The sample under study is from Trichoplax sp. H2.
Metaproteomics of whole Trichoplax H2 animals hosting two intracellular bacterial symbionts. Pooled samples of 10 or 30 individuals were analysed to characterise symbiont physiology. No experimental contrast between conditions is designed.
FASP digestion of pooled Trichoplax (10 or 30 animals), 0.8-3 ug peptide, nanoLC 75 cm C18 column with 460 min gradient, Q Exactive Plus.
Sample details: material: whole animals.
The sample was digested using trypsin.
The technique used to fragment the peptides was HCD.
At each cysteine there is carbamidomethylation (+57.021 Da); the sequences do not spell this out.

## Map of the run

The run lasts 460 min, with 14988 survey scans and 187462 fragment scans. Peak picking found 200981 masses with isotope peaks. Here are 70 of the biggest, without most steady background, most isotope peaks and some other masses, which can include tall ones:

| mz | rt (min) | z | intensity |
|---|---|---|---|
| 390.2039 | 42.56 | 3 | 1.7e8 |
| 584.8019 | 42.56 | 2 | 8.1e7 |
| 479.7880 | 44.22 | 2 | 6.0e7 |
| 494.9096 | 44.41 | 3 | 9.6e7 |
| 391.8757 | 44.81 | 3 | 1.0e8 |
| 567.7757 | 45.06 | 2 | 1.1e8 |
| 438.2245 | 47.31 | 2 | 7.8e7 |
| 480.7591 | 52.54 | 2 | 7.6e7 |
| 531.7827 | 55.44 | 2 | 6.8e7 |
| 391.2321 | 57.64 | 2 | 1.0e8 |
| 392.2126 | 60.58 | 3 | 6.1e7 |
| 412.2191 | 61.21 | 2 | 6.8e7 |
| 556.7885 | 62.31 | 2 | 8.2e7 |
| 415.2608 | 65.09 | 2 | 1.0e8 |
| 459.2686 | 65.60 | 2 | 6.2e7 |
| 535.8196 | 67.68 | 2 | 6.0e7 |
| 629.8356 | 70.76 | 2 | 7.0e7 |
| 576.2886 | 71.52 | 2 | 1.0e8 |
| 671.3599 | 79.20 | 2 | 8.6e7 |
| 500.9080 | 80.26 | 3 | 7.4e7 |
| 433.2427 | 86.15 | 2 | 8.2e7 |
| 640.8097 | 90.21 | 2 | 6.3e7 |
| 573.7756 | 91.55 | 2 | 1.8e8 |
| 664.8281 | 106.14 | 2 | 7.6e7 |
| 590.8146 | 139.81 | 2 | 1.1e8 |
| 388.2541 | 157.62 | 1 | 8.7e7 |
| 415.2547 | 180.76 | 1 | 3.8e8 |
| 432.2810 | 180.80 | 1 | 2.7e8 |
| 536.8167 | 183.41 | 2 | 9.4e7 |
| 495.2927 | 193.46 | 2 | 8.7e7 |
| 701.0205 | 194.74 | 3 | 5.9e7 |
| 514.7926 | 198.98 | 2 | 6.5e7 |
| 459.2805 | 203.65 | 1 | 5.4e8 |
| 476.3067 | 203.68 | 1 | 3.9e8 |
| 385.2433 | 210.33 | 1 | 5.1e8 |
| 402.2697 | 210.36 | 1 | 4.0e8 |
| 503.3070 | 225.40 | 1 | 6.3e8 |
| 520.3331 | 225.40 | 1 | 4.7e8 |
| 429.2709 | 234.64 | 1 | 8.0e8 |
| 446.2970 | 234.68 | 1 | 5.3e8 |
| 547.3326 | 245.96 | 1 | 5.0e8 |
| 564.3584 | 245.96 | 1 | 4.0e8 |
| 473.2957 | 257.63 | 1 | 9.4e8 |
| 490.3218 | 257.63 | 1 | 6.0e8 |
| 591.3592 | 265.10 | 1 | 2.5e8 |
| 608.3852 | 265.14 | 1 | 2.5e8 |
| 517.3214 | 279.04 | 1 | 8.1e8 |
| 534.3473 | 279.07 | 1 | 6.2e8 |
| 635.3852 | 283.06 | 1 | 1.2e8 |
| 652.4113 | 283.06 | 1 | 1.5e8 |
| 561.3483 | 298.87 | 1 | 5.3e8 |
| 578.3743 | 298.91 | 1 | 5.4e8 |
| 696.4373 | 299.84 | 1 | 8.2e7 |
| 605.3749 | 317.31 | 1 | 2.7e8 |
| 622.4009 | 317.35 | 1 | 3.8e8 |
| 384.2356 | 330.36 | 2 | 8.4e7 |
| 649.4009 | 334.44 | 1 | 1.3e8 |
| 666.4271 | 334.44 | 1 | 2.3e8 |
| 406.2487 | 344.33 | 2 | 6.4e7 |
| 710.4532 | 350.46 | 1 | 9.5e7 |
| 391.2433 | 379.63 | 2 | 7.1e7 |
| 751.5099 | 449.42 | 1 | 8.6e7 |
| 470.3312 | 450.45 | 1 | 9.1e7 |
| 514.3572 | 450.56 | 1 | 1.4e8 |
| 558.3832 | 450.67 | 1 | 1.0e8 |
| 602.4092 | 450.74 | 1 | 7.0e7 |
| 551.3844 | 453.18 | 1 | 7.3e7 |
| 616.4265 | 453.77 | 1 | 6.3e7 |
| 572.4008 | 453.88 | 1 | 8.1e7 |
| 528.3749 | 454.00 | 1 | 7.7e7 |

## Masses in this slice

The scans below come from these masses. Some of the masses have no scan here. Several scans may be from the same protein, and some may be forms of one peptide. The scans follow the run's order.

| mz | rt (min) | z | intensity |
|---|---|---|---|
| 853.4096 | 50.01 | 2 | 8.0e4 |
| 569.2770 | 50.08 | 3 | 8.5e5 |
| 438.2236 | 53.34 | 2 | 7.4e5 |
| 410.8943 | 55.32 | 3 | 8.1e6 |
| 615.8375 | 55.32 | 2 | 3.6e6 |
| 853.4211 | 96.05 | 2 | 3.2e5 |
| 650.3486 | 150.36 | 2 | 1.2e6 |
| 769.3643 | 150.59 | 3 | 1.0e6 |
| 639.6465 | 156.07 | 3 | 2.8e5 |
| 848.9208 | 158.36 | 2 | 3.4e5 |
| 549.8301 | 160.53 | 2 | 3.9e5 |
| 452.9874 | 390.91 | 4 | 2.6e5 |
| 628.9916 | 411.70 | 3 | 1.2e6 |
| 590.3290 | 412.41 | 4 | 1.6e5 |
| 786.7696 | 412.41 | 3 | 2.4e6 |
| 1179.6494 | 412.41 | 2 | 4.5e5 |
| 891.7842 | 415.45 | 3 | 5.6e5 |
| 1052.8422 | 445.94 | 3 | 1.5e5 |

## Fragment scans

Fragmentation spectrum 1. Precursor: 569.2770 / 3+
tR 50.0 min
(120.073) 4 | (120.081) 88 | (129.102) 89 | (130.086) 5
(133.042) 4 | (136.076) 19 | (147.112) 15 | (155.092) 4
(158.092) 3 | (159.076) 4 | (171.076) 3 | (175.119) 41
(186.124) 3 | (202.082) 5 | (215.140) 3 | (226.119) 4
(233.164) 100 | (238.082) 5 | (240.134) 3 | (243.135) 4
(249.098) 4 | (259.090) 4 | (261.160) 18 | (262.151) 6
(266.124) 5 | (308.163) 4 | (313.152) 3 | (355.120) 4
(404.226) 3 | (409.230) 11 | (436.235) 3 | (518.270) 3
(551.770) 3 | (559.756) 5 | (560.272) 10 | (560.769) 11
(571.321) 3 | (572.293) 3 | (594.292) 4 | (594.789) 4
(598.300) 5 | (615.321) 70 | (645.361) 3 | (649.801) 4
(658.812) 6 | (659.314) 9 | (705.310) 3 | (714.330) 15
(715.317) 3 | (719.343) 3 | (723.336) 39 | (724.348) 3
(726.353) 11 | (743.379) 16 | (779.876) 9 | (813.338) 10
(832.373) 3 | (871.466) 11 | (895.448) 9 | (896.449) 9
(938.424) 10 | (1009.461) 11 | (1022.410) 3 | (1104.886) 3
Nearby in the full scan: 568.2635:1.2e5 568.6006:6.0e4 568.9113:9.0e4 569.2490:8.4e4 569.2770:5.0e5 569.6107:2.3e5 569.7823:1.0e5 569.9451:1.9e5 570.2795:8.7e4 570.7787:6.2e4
Best hit: FIEENSDKQPNTQR (prob. 99%)
From: PH domain-containing protein (TRIADDRAFT_52201, B3RM18, Trichoplax adhaerens)
Peak assignments: 233.164 is a2; 120.081 is imm(F); 615.321 is y5; 175.119 is y1; 723.336 is y12 2+; 261.160 is b2; 743.379 is y6; 714.330 is y12-H2O 2+; 871.466 is y7; 726.353 is y6-NH3; 779.876 is y13 2+; 659.314 is y11 2+ M+1; 658.812 is y11 2+; 598.300 is y5-NH3; 202.082 is internal NS; 243.135 is internal IE; 649.801 is y11-H2O 2+; 594.789 is y10 2+ M+1; 308.163 is y5 2+; 594.292 is y10 2+; 226.119 is internal QP; 259.090 is internal EE; 215.140 is internal IE-CO; 313.152 is internal PNT; 158.092 is y1-NH3; 518.270 is y4; 404.226 is y3

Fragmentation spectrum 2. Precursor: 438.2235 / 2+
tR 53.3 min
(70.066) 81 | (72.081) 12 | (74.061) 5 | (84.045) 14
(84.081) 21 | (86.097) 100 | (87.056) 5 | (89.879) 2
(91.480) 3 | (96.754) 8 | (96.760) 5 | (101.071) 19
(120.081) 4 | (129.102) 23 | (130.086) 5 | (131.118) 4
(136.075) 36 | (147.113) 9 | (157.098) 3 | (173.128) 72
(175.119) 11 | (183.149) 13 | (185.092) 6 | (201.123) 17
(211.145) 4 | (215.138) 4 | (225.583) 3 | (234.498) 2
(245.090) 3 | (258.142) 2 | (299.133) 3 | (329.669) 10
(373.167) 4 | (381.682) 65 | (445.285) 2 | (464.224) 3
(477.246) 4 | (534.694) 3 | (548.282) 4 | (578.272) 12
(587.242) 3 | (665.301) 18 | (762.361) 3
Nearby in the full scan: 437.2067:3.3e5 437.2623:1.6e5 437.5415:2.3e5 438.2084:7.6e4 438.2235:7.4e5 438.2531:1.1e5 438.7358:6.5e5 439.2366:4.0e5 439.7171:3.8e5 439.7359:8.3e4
Best hit: LPSNMSAR (prob. 98%)
From: Coiled-coil domain-containing protein 22 homolog (TRIADDRAFT_30331, B3S6Z6, Trichoplax adhaerens)
Peak assignments: 86.097 is imm(L/I); 70.066 is imm(P); 381.682 is y7 2+; 665.301 is y6; 183.149 is a2; 578.272 is y5; 175.119 is y1; 185.092 is internal PS; 87.056 is imm(N); 211.145 is b2; 373.167 is y7-NH3 2+; 762.361 is y7; 464.224 is y4; 157.098 is internal PS-CO; 299.133 is internal PSN

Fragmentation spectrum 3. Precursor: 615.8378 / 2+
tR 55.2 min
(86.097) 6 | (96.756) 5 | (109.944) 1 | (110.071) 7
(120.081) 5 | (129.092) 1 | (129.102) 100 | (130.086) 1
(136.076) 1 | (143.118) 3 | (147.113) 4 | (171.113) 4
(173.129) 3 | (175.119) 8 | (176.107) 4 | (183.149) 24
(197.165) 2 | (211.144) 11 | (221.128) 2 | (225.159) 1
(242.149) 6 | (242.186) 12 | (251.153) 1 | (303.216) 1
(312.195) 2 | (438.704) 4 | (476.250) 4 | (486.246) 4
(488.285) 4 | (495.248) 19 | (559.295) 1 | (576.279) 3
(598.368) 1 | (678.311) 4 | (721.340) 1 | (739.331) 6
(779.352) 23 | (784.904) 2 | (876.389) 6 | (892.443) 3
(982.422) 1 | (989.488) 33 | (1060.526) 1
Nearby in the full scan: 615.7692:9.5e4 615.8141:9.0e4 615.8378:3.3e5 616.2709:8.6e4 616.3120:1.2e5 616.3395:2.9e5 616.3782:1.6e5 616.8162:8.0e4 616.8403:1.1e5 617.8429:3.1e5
Best hit: LKPITSDATER (prob. 99%)
From: Cdc42hs complexed with A peptide derived from P-21 activated kinase (TRIADDRAFT_50431, B3S037, Trichoplax adhaerens)
Peak assignments: 989.488 is y9; 779.352 is y7; 495.248 is y9 2+; 242.186 is b2; 175.119 is y1; 86.097 is imm(L/I); 678.311 is y6; 486.246 is y9-H2O 2+; 476.250 is y4; 892.443 is y8; 312.195 is b6-NH3 2+; 559.295 is y10 2+; 225.159 is b2-NH3

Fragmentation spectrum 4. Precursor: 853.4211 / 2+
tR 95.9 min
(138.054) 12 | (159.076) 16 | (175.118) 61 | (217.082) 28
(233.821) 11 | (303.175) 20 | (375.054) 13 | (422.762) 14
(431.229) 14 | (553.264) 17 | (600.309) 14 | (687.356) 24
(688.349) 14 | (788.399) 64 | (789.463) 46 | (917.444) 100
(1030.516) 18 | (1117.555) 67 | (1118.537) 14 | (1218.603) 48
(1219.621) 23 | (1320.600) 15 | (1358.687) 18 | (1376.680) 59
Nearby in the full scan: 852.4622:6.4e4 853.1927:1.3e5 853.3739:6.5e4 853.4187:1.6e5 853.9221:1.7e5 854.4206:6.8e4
Best hit: TDIGTTSIETQQQQR (prob. 99%)
From: Coiled-coil domain-containing protein 22 homolog (TRIADDRAFT_30331, B3S6Z6, Trichoplax adhaerens)
Peak assignments: 917.444 is y7; 1117.555 is y9; 788.399 is y6; 175.118 is y1; 1376.680 is y12; 1218.603 is y10; 217.082 is b2; 687.356 is y5; 303.175 is y2; 1358.687 is y12-H2O; 1030.516 is y8; 159.076 is internal GT; 431.229 is y3

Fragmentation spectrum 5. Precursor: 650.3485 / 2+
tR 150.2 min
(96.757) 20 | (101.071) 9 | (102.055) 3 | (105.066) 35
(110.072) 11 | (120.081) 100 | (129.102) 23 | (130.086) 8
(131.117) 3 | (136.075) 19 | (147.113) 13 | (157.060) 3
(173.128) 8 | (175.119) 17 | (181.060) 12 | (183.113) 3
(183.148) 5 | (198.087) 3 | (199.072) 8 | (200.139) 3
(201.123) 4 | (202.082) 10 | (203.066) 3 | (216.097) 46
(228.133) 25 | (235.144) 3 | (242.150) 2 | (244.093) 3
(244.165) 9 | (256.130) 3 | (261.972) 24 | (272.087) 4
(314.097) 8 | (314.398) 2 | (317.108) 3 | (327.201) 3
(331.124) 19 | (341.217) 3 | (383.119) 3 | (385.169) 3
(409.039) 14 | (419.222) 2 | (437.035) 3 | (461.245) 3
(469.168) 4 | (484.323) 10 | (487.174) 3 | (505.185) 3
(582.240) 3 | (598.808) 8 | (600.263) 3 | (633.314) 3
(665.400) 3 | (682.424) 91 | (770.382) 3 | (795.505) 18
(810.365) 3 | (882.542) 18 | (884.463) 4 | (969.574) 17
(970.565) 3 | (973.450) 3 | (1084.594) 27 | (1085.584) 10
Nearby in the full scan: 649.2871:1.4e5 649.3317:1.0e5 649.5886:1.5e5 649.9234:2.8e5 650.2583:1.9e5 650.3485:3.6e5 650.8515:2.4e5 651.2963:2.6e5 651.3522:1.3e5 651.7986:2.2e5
Best hit: SQDSSLPTPVIR (prob. 99%)
From: PH domain-containing protein (TRIADDRAFT_52201, B3RM18, Trichoplax adhaerens)
Peak assignments: 682.424 is y6; 216.097 is b2; 1084.594 is y10; 331.124 is b3; 795.505 is y7; 882.542 is y8; 175.119 is y1; 969.574 is y9; 484.323 is y4; 101.071 is imm(Q); 199.072 is b2-NH3; 314.097 is b3-NH3; 487.174 is b5-H2O; 505.185 is b5; 198.087 is b2-H2O; 600.263 is b6-H2O; 665.400 is y6-NH3

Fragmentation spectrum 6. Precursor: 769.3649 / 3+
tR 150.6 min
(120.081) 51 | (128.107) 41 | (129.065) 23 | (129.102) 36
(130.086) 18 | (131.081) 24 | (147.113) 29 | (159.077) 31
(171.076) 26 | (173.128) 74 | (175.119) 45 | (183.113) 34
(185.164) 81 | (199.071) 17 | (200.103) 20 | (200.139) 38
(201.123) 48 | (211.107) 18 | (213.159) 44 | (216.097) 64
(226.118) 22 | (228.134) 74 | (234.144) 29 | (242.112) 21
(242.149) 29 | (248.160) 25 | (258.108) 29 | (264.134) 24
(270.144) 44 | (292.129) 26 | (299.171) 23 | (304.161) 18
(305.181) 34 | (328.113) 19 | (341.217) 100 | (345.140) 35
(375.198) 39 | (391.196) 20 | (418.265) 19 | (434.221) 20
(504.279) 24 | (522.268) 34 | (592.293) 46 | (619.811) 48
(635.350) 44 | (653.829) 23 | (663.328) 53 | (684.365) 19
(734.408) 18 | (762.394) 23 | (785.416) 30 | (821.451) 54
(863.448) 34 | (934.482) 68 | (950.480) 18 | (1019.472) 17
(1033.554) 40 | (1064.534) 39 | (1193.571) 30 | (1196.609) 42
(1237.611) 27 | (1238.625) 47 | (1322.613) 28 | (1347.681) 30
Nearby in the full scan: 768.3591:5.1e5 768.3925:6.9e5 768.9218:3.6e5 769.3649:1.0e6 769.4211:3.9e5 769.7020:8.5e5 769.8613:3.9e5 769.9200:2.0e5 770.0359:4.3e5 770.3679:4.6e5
Best hit: VTSAADDGNQGGTSFITHEIASK (prob. 90%)
From: Coiled-coil domain-containing protein 22 homolog (TRIADDRAFT_30331, B3S6Z6, Trichoplax adhaerens)
Peak assignments: 173.128 is a2; 216.097 is internal GGT; 120.081 is imm(F); 201.123 is b2; 270.144 is b3-H2O; 129.102 is y1-H2O; 345.140 is internal SAAD; 305.181 is y3; 183.113 is b2-H2O; 1347.681 is y13; 785.416 is y7; 258.108 is internal AAD; 234.144 is y2; 147.113 is y1; 418.265 is y4; 684.365 is y6; 130.086 is y1-NH3
Likely interfering peptide: VIQYVATVAGTGETK, 2+, precursor 768.92. Ions: 213.159 is b2; 248.160 is y2; 341.217 is b3; 434.221 is y4; 504.279 is b4; 592.293 is y6; 663.328 is y7; 762.394 is y8; 863.448 is y9; 934.482 is y10; 1033.554 is y11; 1196.609 is y12

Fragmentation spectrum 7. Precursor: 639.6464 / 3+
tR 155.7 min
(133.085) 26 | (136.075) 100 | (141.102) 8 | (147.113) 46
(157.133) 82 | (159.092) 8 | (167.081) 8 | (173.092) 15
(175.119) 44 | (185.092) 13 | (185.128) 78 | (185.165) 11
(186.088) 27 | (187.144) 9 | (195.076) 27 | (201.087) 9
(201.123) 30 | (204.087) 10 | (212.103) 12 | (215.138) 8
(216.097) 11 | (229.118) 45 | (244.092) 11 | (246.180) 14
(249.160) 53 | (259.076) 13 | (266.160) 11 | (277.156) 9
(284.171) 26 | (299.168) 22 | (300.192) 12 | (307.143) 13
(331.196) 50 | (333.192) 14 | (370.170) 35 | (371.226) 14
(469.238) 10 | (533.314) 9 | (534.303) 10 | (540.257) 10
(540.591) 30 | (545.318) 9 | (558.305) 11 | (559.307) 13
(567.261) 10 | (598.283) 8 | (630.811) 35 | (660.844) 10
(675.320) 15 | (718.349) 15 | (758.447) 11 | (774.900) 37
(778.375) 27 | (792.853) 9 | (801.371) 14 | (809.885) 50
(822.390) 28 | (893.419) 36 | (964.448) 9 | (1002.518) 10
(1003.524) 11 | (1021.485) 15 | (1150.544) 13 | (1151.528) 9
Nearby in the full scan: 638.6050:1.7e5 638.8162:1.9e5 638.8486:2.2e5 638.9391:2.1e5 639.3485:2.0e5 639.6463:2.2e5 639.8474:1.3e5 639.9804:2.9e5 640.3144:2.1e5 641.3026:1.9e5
Best hit: no confident match

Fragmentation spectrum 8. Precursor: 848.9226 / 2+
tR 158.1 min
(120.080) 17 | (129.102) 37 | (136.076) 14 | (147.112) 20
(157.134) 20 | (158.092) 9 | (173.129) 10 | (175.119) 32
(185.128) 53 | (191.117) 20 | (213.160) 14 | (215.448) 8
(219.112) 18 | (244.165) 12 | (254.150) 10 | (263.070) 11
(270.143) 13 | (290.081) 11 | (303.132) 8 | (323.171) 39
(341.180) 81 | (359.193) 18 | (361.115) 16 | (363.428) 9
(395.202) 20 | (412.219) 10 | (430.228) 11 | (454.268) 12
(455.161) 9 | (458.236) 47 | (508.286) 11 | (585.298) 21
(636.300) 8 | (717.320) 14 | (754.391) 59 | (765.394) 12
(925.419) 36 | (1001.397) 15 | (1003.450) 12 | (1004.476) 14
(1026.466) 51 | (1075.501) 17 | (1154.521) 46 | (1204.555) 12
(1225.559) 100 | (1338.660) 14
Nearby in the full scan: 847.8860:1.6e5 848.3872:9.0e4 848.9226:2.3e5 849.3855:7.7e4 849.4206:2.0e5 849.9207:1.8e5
Best hit: LASSIAQTCQELGYR (prob. 99%)
From: Coiled-coil domain-containing protein 22 homolog (TRIADDRAFT_30331, B3S6Z6, Trichoplax adhaerens)
Peak assignments: 1225.559 is y10; 341.180 is b4-H2O; 185.128 is b2; 1026.466 is y8; 1154.521 is y9; 925.419 is y7; 175.119 is y1; 395.202 is y3; 157.134 is a2; 359.193 is b4; 136.076 is imm(Y); 1338.660 is y11; 244.165 is a3; 765.394 is y6; 454.268 is b5-H2O; 508.286 is y4; 254.150 is b3-H2O; 158.092 is y1-NH3

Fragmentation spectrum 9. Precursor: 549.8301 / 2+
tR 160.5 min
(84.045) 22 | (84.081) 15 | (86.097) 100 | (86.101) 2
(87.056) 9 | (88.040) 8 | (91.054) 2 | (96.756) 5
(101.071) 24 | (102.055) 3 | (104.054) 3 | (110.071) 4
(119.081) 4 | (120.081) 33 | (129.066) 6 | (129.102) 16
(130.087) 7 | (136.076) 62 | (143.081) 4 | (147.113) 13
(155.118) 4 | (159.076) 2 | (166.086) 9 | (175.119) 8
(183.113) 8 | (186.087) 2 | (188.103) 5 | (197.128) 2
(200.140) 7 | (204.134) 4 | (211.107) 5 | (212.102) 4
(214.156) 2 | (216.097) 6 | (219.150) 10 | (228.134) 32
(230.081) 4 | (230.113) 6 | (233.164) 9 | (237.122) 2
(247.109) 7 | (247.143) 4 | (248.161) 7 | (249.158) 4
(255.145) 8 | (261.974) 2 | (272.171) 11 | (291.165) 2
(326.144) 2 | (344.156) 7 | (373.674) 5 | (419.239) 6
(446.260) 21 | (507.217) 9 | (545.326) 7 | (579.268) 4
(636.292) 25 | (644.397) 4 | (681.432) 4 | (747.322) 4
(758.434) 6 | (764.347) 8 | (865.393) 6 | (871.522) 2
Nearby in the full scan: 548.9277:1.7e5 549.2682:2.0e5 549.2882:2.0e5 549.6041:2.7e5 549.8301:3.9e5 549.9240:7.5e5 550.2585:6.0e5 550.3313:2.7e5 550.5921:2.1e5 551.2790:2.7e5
Best hit: LNLNVVPTTK (prob. 99%)
From: Phosphatidylinositol 4-kinase type 2 (TRIADDRAFT_50611, B3S3C1, Trichoplax adhaerens)
Peak assignments: 86.097 is imm(L/I); 228.134 is b2; 446.260 is y4; 129.102 is y1-H2O; 84.081 is imm(K-NH3); 147.113 is y1; 87.056 is imm(N); 200.140 is a2; 130.087 is y1-NH3; 248.161 is y2; 545.326 is y5; 758.434 is y7; 211.107 is b2-NH3; 644.397 is y6; 871.522 is y8
Likely interfering peptide: NTQYIYTQGCFPR, 3+, precursor 549.92. Ions: 175.119 is y1; 216.097 is b2; 272.171 is y2; 344.156 is b3; 419.239 is y3; 507.217 is b4; 579.268 is y4; 636.292 is y5; 764.347 is y6; 865.393 is y7

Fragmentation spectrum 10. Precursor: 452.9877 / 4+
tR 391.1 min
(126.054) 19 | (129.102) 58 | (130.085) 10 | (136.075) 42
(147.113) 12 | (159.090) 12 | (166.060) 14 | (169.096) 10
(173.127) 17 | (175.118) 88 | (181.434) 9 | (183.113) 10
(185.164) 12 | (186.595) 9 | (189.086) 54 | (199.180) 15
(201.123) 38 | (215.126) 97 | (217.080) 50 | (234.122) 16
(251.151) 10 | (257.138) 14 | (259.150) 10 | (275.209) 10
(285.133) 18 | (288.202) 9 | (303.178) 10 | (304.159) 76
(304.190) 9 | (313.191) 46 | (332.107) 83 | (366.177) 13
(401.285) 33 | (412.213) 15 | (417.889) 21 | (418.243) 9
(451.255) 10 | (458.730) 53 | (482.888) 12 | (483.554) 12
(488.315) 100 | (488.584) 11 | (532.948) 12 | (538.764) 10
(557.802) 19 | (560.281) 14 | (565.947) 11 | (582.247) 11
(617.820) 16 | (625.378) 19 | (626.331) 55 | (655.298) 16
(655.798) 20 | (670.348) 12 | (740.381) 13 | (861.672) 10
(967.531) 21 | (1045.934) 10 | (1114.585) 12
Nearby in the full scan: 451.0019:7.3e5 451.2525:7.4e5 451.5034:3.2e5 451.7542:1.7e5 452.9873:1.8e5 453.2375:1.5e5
Best hit: ISEDIHFDLNHSIIR (prob. 99%)
From: PH domain-containing protein (TRIADDRAFT_52201, B3RM18, Trichoplax adhaerens)
Peak assignments: 488.315 is y4; 175.118 is y1; 332.107 is internal SED; 626.331 is y10 2+; 313.191 is y5 2+; 201.123 is b2; 401.285 is y3; 417.889 is y10 3+; 967.531 is y8; 557.802 is y9 2+; 625.378 is y5; 173.127 is a2; 617.820 is y10-NH3 2+; 740.381 is y12 2+; 366.177 is internal DIH; 1114.585 is y9; 565.947 is y14 3+; 183.113 is b2-H2O; 304.190 is y5-H2O 2+; 418.243 is y7-NH3 2+; 288.202 is y2

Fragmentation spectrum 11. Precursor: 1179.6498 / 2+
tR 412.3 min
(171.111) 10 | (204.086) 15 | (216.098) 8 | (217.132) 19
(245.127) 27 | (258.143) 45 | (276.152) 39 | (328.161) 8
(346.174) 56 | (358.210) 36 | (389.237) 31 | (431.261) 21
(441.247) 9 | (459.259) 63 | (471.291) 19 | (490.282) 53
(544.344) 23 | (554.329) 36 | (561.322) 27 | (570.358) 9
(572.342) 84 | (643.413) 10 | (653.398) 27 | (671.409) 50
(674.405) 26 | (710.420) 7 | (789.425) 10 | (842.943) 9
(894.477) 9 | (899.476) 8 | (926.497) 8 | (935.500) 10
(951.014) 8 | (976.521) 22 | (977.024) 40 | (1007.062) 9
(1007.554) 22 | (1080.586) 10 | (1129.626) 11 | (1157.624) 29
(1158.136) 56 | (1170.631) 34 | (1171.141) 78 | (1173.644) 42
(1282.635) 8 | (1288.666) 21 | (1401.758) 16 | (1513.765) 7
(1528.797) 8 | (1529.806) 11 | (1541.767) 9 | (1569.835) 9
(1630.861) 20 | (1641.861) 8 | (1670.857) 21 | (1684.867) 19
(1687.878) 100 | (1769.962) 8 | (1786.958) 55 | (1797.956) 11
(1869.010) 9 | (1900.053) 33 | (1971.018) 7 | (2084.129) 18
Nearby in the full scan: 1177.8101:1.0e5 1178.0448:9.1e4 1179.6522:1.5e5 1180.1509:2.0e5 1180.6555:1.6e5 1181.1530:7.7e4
Best hit: TPFLLVGTQIDLRDDLATIEK (prob. 99%)
From: Cdc42hs complexed with A peptide derived from P-21 activated kinase (TRIADDRAFT_50431, B3S037, Trichoplax adhaerens)
Peak assignments: 1687.878 is y15; 572.342 is b5; 1171.141 is prec-NH3 2+; 459.259 is b4; 346.174 is b3; 1786.958 is y16; 490.282 is y4; 671.409 is b6; 258.143 is y2-H2O; 1173.644 is y10; 977.024 is b18-NH3 2+; 276.152 is y2; 554.329 is b5-H2O; 358.210 is internal PFL; 1170.631 is prec-H2O 2+; 1900.053 is y17; 389.237 is y3; 245.127 is internal PF; 653.398 is b6-H2O; 561.322 is y5; 674.405 is y6; 544.344 is a5; 976.521 is b18-H2O 2+; 1288.666 is y11; 431.261 is a4; 1670.857 is y15-NH3; 1630.861 is y14; 1684.867 is b15; 471.291 is internal PFLL; 217.132 is internal PF-CO; 1401.758 is y12; 1529.806 is y13; 1797.956 is b16; 1080.586 is y19 2+; 789.425 is y7; 171.111 is a2; 643.413 is a6; 570.358 is internal PFLLV; 1869.010 is b17; 1569.835 is b14; 842.943 is b15 2+; 1007.062 is y18 2+; 441.247 is b4-H2O; 328.161 is b3-H2O; 899.476 is b16 2+; 926.497 is b17-NH3 2+; 1769.962 is a16; 710.420 is b7-H2O

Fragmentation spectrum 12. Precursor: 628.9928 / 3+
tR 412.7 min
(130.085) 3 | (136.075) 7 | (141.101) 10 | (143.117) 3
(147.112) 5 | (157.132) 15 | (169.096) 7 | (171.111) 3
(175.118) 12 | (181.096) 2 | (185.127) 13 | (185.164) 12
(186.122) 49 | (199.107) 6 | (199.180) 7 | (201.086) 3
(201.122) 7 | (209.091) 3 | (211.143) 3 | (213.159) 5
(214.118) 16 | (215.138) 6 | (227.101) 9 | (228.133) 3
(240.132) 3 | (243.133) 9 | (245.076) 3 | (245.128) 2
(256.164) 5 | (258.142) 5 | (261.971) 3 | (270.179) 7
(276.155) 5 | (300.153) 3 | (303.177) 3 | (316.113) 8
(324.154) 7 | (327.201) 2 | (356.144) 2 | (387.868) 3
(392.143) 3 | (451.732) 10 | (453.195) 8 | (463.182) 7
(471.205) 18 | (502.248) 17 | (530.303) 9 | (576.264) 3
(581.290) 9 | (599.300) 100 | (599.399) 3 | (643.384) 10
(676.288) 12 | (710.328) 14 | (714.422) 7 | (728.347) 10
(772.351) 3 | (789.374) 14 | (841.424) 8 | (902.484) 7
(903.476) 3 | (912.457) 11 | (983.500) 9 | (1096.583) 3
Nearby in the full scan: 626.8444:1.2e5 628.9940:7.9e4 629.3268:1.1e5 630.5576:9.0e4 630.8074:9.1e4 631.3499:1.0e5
Best hit: NVFDEAILAALEPPEEK (prob. 99%)
From: Cdc42hs complexed with A peptide derived from P-21 activated kinase (TRIADDRAFT_50431, B3S037, Trichoplax adhaerens)
Peak assignments: 599.300 is y5; 186.122 is a2; 502.248 is y4; 214.118 is b2; 157.132 is internal AI-CO; 789.374 is b7; 710.328 is y6-H2O; 185.127 is internal AI; 676.288 is b6; 912.457 is y8; 728.347 is y6; 983.500 is y9; 227.101 is internal EP; 243.133 is internal LE; 581.290 is y5-H2O; 316.113 is internal DEA; 453.195 is internal EPPE; 841.424 is y7; 324.154 is internal EPP; 463.182 is internal FDEA; 199.107 is internal EP-CO; 215.138 is internal LE-CO; 256.164 is internal LAA; 147.112 is y1; 276.155 is y2; 258.142 is y2-H2O; 130.085 is y1-NH3; 392.143 is internal FDE; 300.153 is y5 2+; 772.351 is b7-NH3; 209.091 is internal EP-H2O; 245.076 is internal DE; 201.086 is internal EA; 1096.583 is y10; 356.144 is internal PEE

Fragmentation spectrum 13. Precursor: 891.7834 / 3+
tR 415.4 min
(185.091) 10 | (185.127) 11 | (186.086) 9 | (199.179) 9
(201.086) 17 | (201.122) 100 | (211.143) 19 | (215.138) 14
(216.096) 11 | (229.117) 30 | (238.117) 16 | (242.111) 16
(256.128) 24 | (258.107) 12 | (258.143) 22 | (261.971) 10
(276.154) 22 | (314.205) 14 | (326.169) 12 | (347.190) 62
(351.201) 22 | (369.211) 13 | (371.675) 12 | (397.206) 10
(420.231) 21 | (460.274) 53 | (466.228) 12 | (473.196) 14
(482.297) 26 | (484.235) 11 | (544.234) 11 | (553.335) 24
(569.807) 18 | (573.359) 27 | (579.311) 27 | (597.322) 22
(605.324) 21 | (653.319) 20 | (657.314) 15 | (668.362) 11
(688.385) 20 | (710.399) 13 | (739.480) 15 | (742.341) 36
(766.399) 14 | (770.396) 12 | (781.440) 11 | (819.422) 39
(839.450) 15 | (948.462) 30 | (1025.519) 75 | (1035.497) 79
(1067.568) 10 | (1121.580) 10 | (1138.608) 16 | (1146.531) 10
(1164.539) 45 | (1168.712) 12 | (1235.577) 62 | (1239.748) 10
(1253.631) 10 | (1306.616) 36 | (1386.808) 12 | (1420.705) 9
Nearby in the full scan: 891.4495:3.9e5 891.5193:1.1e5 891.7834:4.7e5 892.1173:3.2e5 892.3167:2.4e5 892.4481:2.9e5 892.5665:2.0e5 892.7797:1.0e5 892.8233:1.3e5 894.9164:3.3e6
Best hit: DIPASLLATNAADLAAESEMDILAEK via the M+1 peak (prob. 99%)
From: Coiled-coil domain-containing protein 22 homolog (TRIADDRAFT_30331, B3S6Z6, Trichoplax adhaerens)
Peak assignments: 201.122 is a2; 1035.497 is y9; 347.190 is y3; 1235.577 is y11; 460.274 is y4; 1164.539 is y10; 819.422 is y7; 1306.616 is y12; 948.462 is y8; 229.117 is b2; 573.359 is y5; 579.311 is b6-H2O; 482.297 is internal PASLL; 256.128 is internal PAS; 553.335 is internal PASLLA; 597.322 is b6; 276.154 is y2; 258.143 is y2-H2O; 688.385 is y6; 211.143 is internal IP; 201.086 is internal AE; 238.117 is internal PAS-H2O; 1138.608 is b12; 314.205 is internal SLL; 369.211 is a4; 710.399 is b7; 326.169 is b3; 258.107 is internal AAD; 466.228 is b5-H2O; 185.127 is internal LA; 484.235 is b5; 216.096 is internal TN; 781.440 is b8; 1253.631 is b13; 1067.568 is b11; 397.206 is b4; 1146.531 is y10-H2O; 1121.580 is b12-NH3; 186.086 is internal NA

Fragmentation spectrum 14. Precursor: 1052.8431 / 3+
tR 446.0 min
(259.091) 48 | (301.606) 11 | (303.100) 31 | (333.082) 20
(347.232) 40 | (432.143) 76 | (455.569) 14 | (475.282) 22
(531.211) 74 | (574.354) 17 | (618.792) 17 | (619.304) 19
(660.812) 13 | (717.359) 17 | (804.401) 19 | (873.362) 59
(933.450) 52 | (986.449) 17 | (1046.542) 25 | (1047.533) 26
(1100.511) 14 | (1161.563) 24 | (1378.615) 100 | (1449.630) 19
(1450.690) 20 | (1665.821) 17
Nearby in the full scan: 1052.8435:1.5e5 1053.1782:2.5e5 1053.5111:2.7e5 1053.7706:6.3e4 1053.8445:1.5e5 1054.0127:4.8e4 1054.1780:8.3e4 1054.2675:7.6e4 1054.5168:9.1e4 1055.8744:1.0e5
Best hit: [+42.0106]-MEEVDNIILHTLSQIGCDLEDDVQSLK (prob. 99%)
From: Coiled-coil domain-containing protein 22 homolog (TRIADDRAFT_30331, B3S6Z6, Trichoplax adhaerens)
Peak assignments: 1378.615 is y12; 432.143 is b3; 531.211 is b4; 873.362 is b7; 933.450 is y8; 259.091 is internal EE; 347.232 is y3; 303.100 is b2; 1046.542 is y9; 1161.563 is y10; 475.282 is y4; 804.401 is y7; 1665.821 is b14; 574.354 is y5; 986.449 is b8; 717.359 is b12-NH3 2+; 618.792 is b10 2+; 660.812 is b11-NH3 2+

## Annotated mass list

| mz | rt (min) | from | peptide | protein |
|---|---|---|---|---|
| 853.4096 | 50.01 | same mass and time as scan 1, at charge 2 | FIEENSDKQPNTQR | PH domain-containing protein (B3RM18) |
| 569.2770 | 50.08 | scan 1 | FIEENSDKQPNTQR | PH domain-containing protein (B3RM18) |
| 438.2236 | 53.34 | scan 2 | LPSNMSAR | Coiled-coil domain-containing protein 22 homolog (B3S6Z6) |
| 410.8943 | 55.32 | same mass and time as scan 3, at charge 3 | LKPITSDATER | Cdc42hs complexed with A peptide derived from P-21 activated kinase (B3S037) |
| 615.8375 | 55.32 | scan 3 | LKPITSDATER | Cdc42hs complexed with A peptide derived from P-21 activated kinase (B3S037) |
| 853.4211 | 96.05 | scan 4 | TDIGTTSIETQQQQR | Coiled-coil domain-containing protein 22 homolog (B3S6Z6) |
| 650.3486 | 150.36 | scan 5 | SQDSSLPTPVIR | PH domain-containing protein (B3RM18) |
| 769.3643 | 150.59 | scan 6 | VTSAADDGNQGGTSFITHEIASK | Coiled-coil domain-containing protein 22 homolog (B3S6Z6) |
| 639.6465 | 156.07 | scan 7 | not assigned | - |
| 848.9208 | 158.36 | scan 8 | LASSIAQTCQELGYR | Coiled-coil domain-containing protein 22 homolog (B3S6Z6) |
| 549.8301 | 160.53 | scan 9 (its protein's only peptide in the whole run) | LNLNVVPTTK | Phosphatidylinositol 4-kinase type 2 (B3S3C1) (rests on one peptide) |
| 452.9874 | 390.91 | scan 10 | ISEDIHFDLNHSIIR | PH domain-containing protein (B3RM18) |
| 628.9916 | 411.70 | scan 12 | NVFDEAILAALEPPEEK | Cdc42hs complexed with A peptide derived from P-21 activated kinase (B3S037) |
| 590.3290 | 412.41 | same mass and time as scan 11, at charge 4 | TPFLLVGTQIDLRDDLATIEK | Cdc42hs complexed with A peptide derived from P-21 activated kinase (B3S037) |
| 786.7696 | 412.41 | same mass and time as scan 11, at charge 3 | TPFLLVGTQIDLRDDLATIEK | Cdc42hs complexed with A peptide derived from P-21 activated kinase (B3S037) |
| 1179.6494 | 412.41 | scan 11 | TPFLLVGTQIDLRDDLATIEK | Cdc42hs complexed with A peptide derived from P-21 activated kinase (B3S037) |
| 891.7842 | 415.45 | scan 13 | DIPASLLATNAADLAAESEMDILAEK via the M+1 peak | Coiled-coil domain-containing protein 22 homolog (B3S6Z6) |
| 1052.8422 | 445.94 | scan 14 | [+42.0106]-MEEVDNIILHTLSQIGCDLEDDVQSLK | Coiled-coil domain-containing protein 22 homolog (B3S6Z6) |

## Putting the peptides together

- Scans 1, 5 and 10: 3 peptides of PH domain-containing protein (TRIADDRAFT_52201, B3RM18, Trichoplax adhaerens). These scans cover residues 278-291, 402-416 and 611-622 of its 1158 residues.
- Scans 2, 4, 6, 8, 13 and 14: 6 peptides of Coiled-coil domain-containing protein 22 homolog (TRIADDRAFT_30331, B3S6Z6, Trichoplax adhaerens). These scans cover residues 1-27, 56-63, 66-80, 110-132, 214-239 and 329-343 of its 641 residues.
- Scans 3, 11 and 12: 3 peptides of Cdc42hs complexed with A peptide derived from P-21 activated kinase (TRIADDRAFT_50431, B3S037, Trichoplax adhaerens). These scans cover residues 104-124, 130-140 and 163-179 of its 187 residues.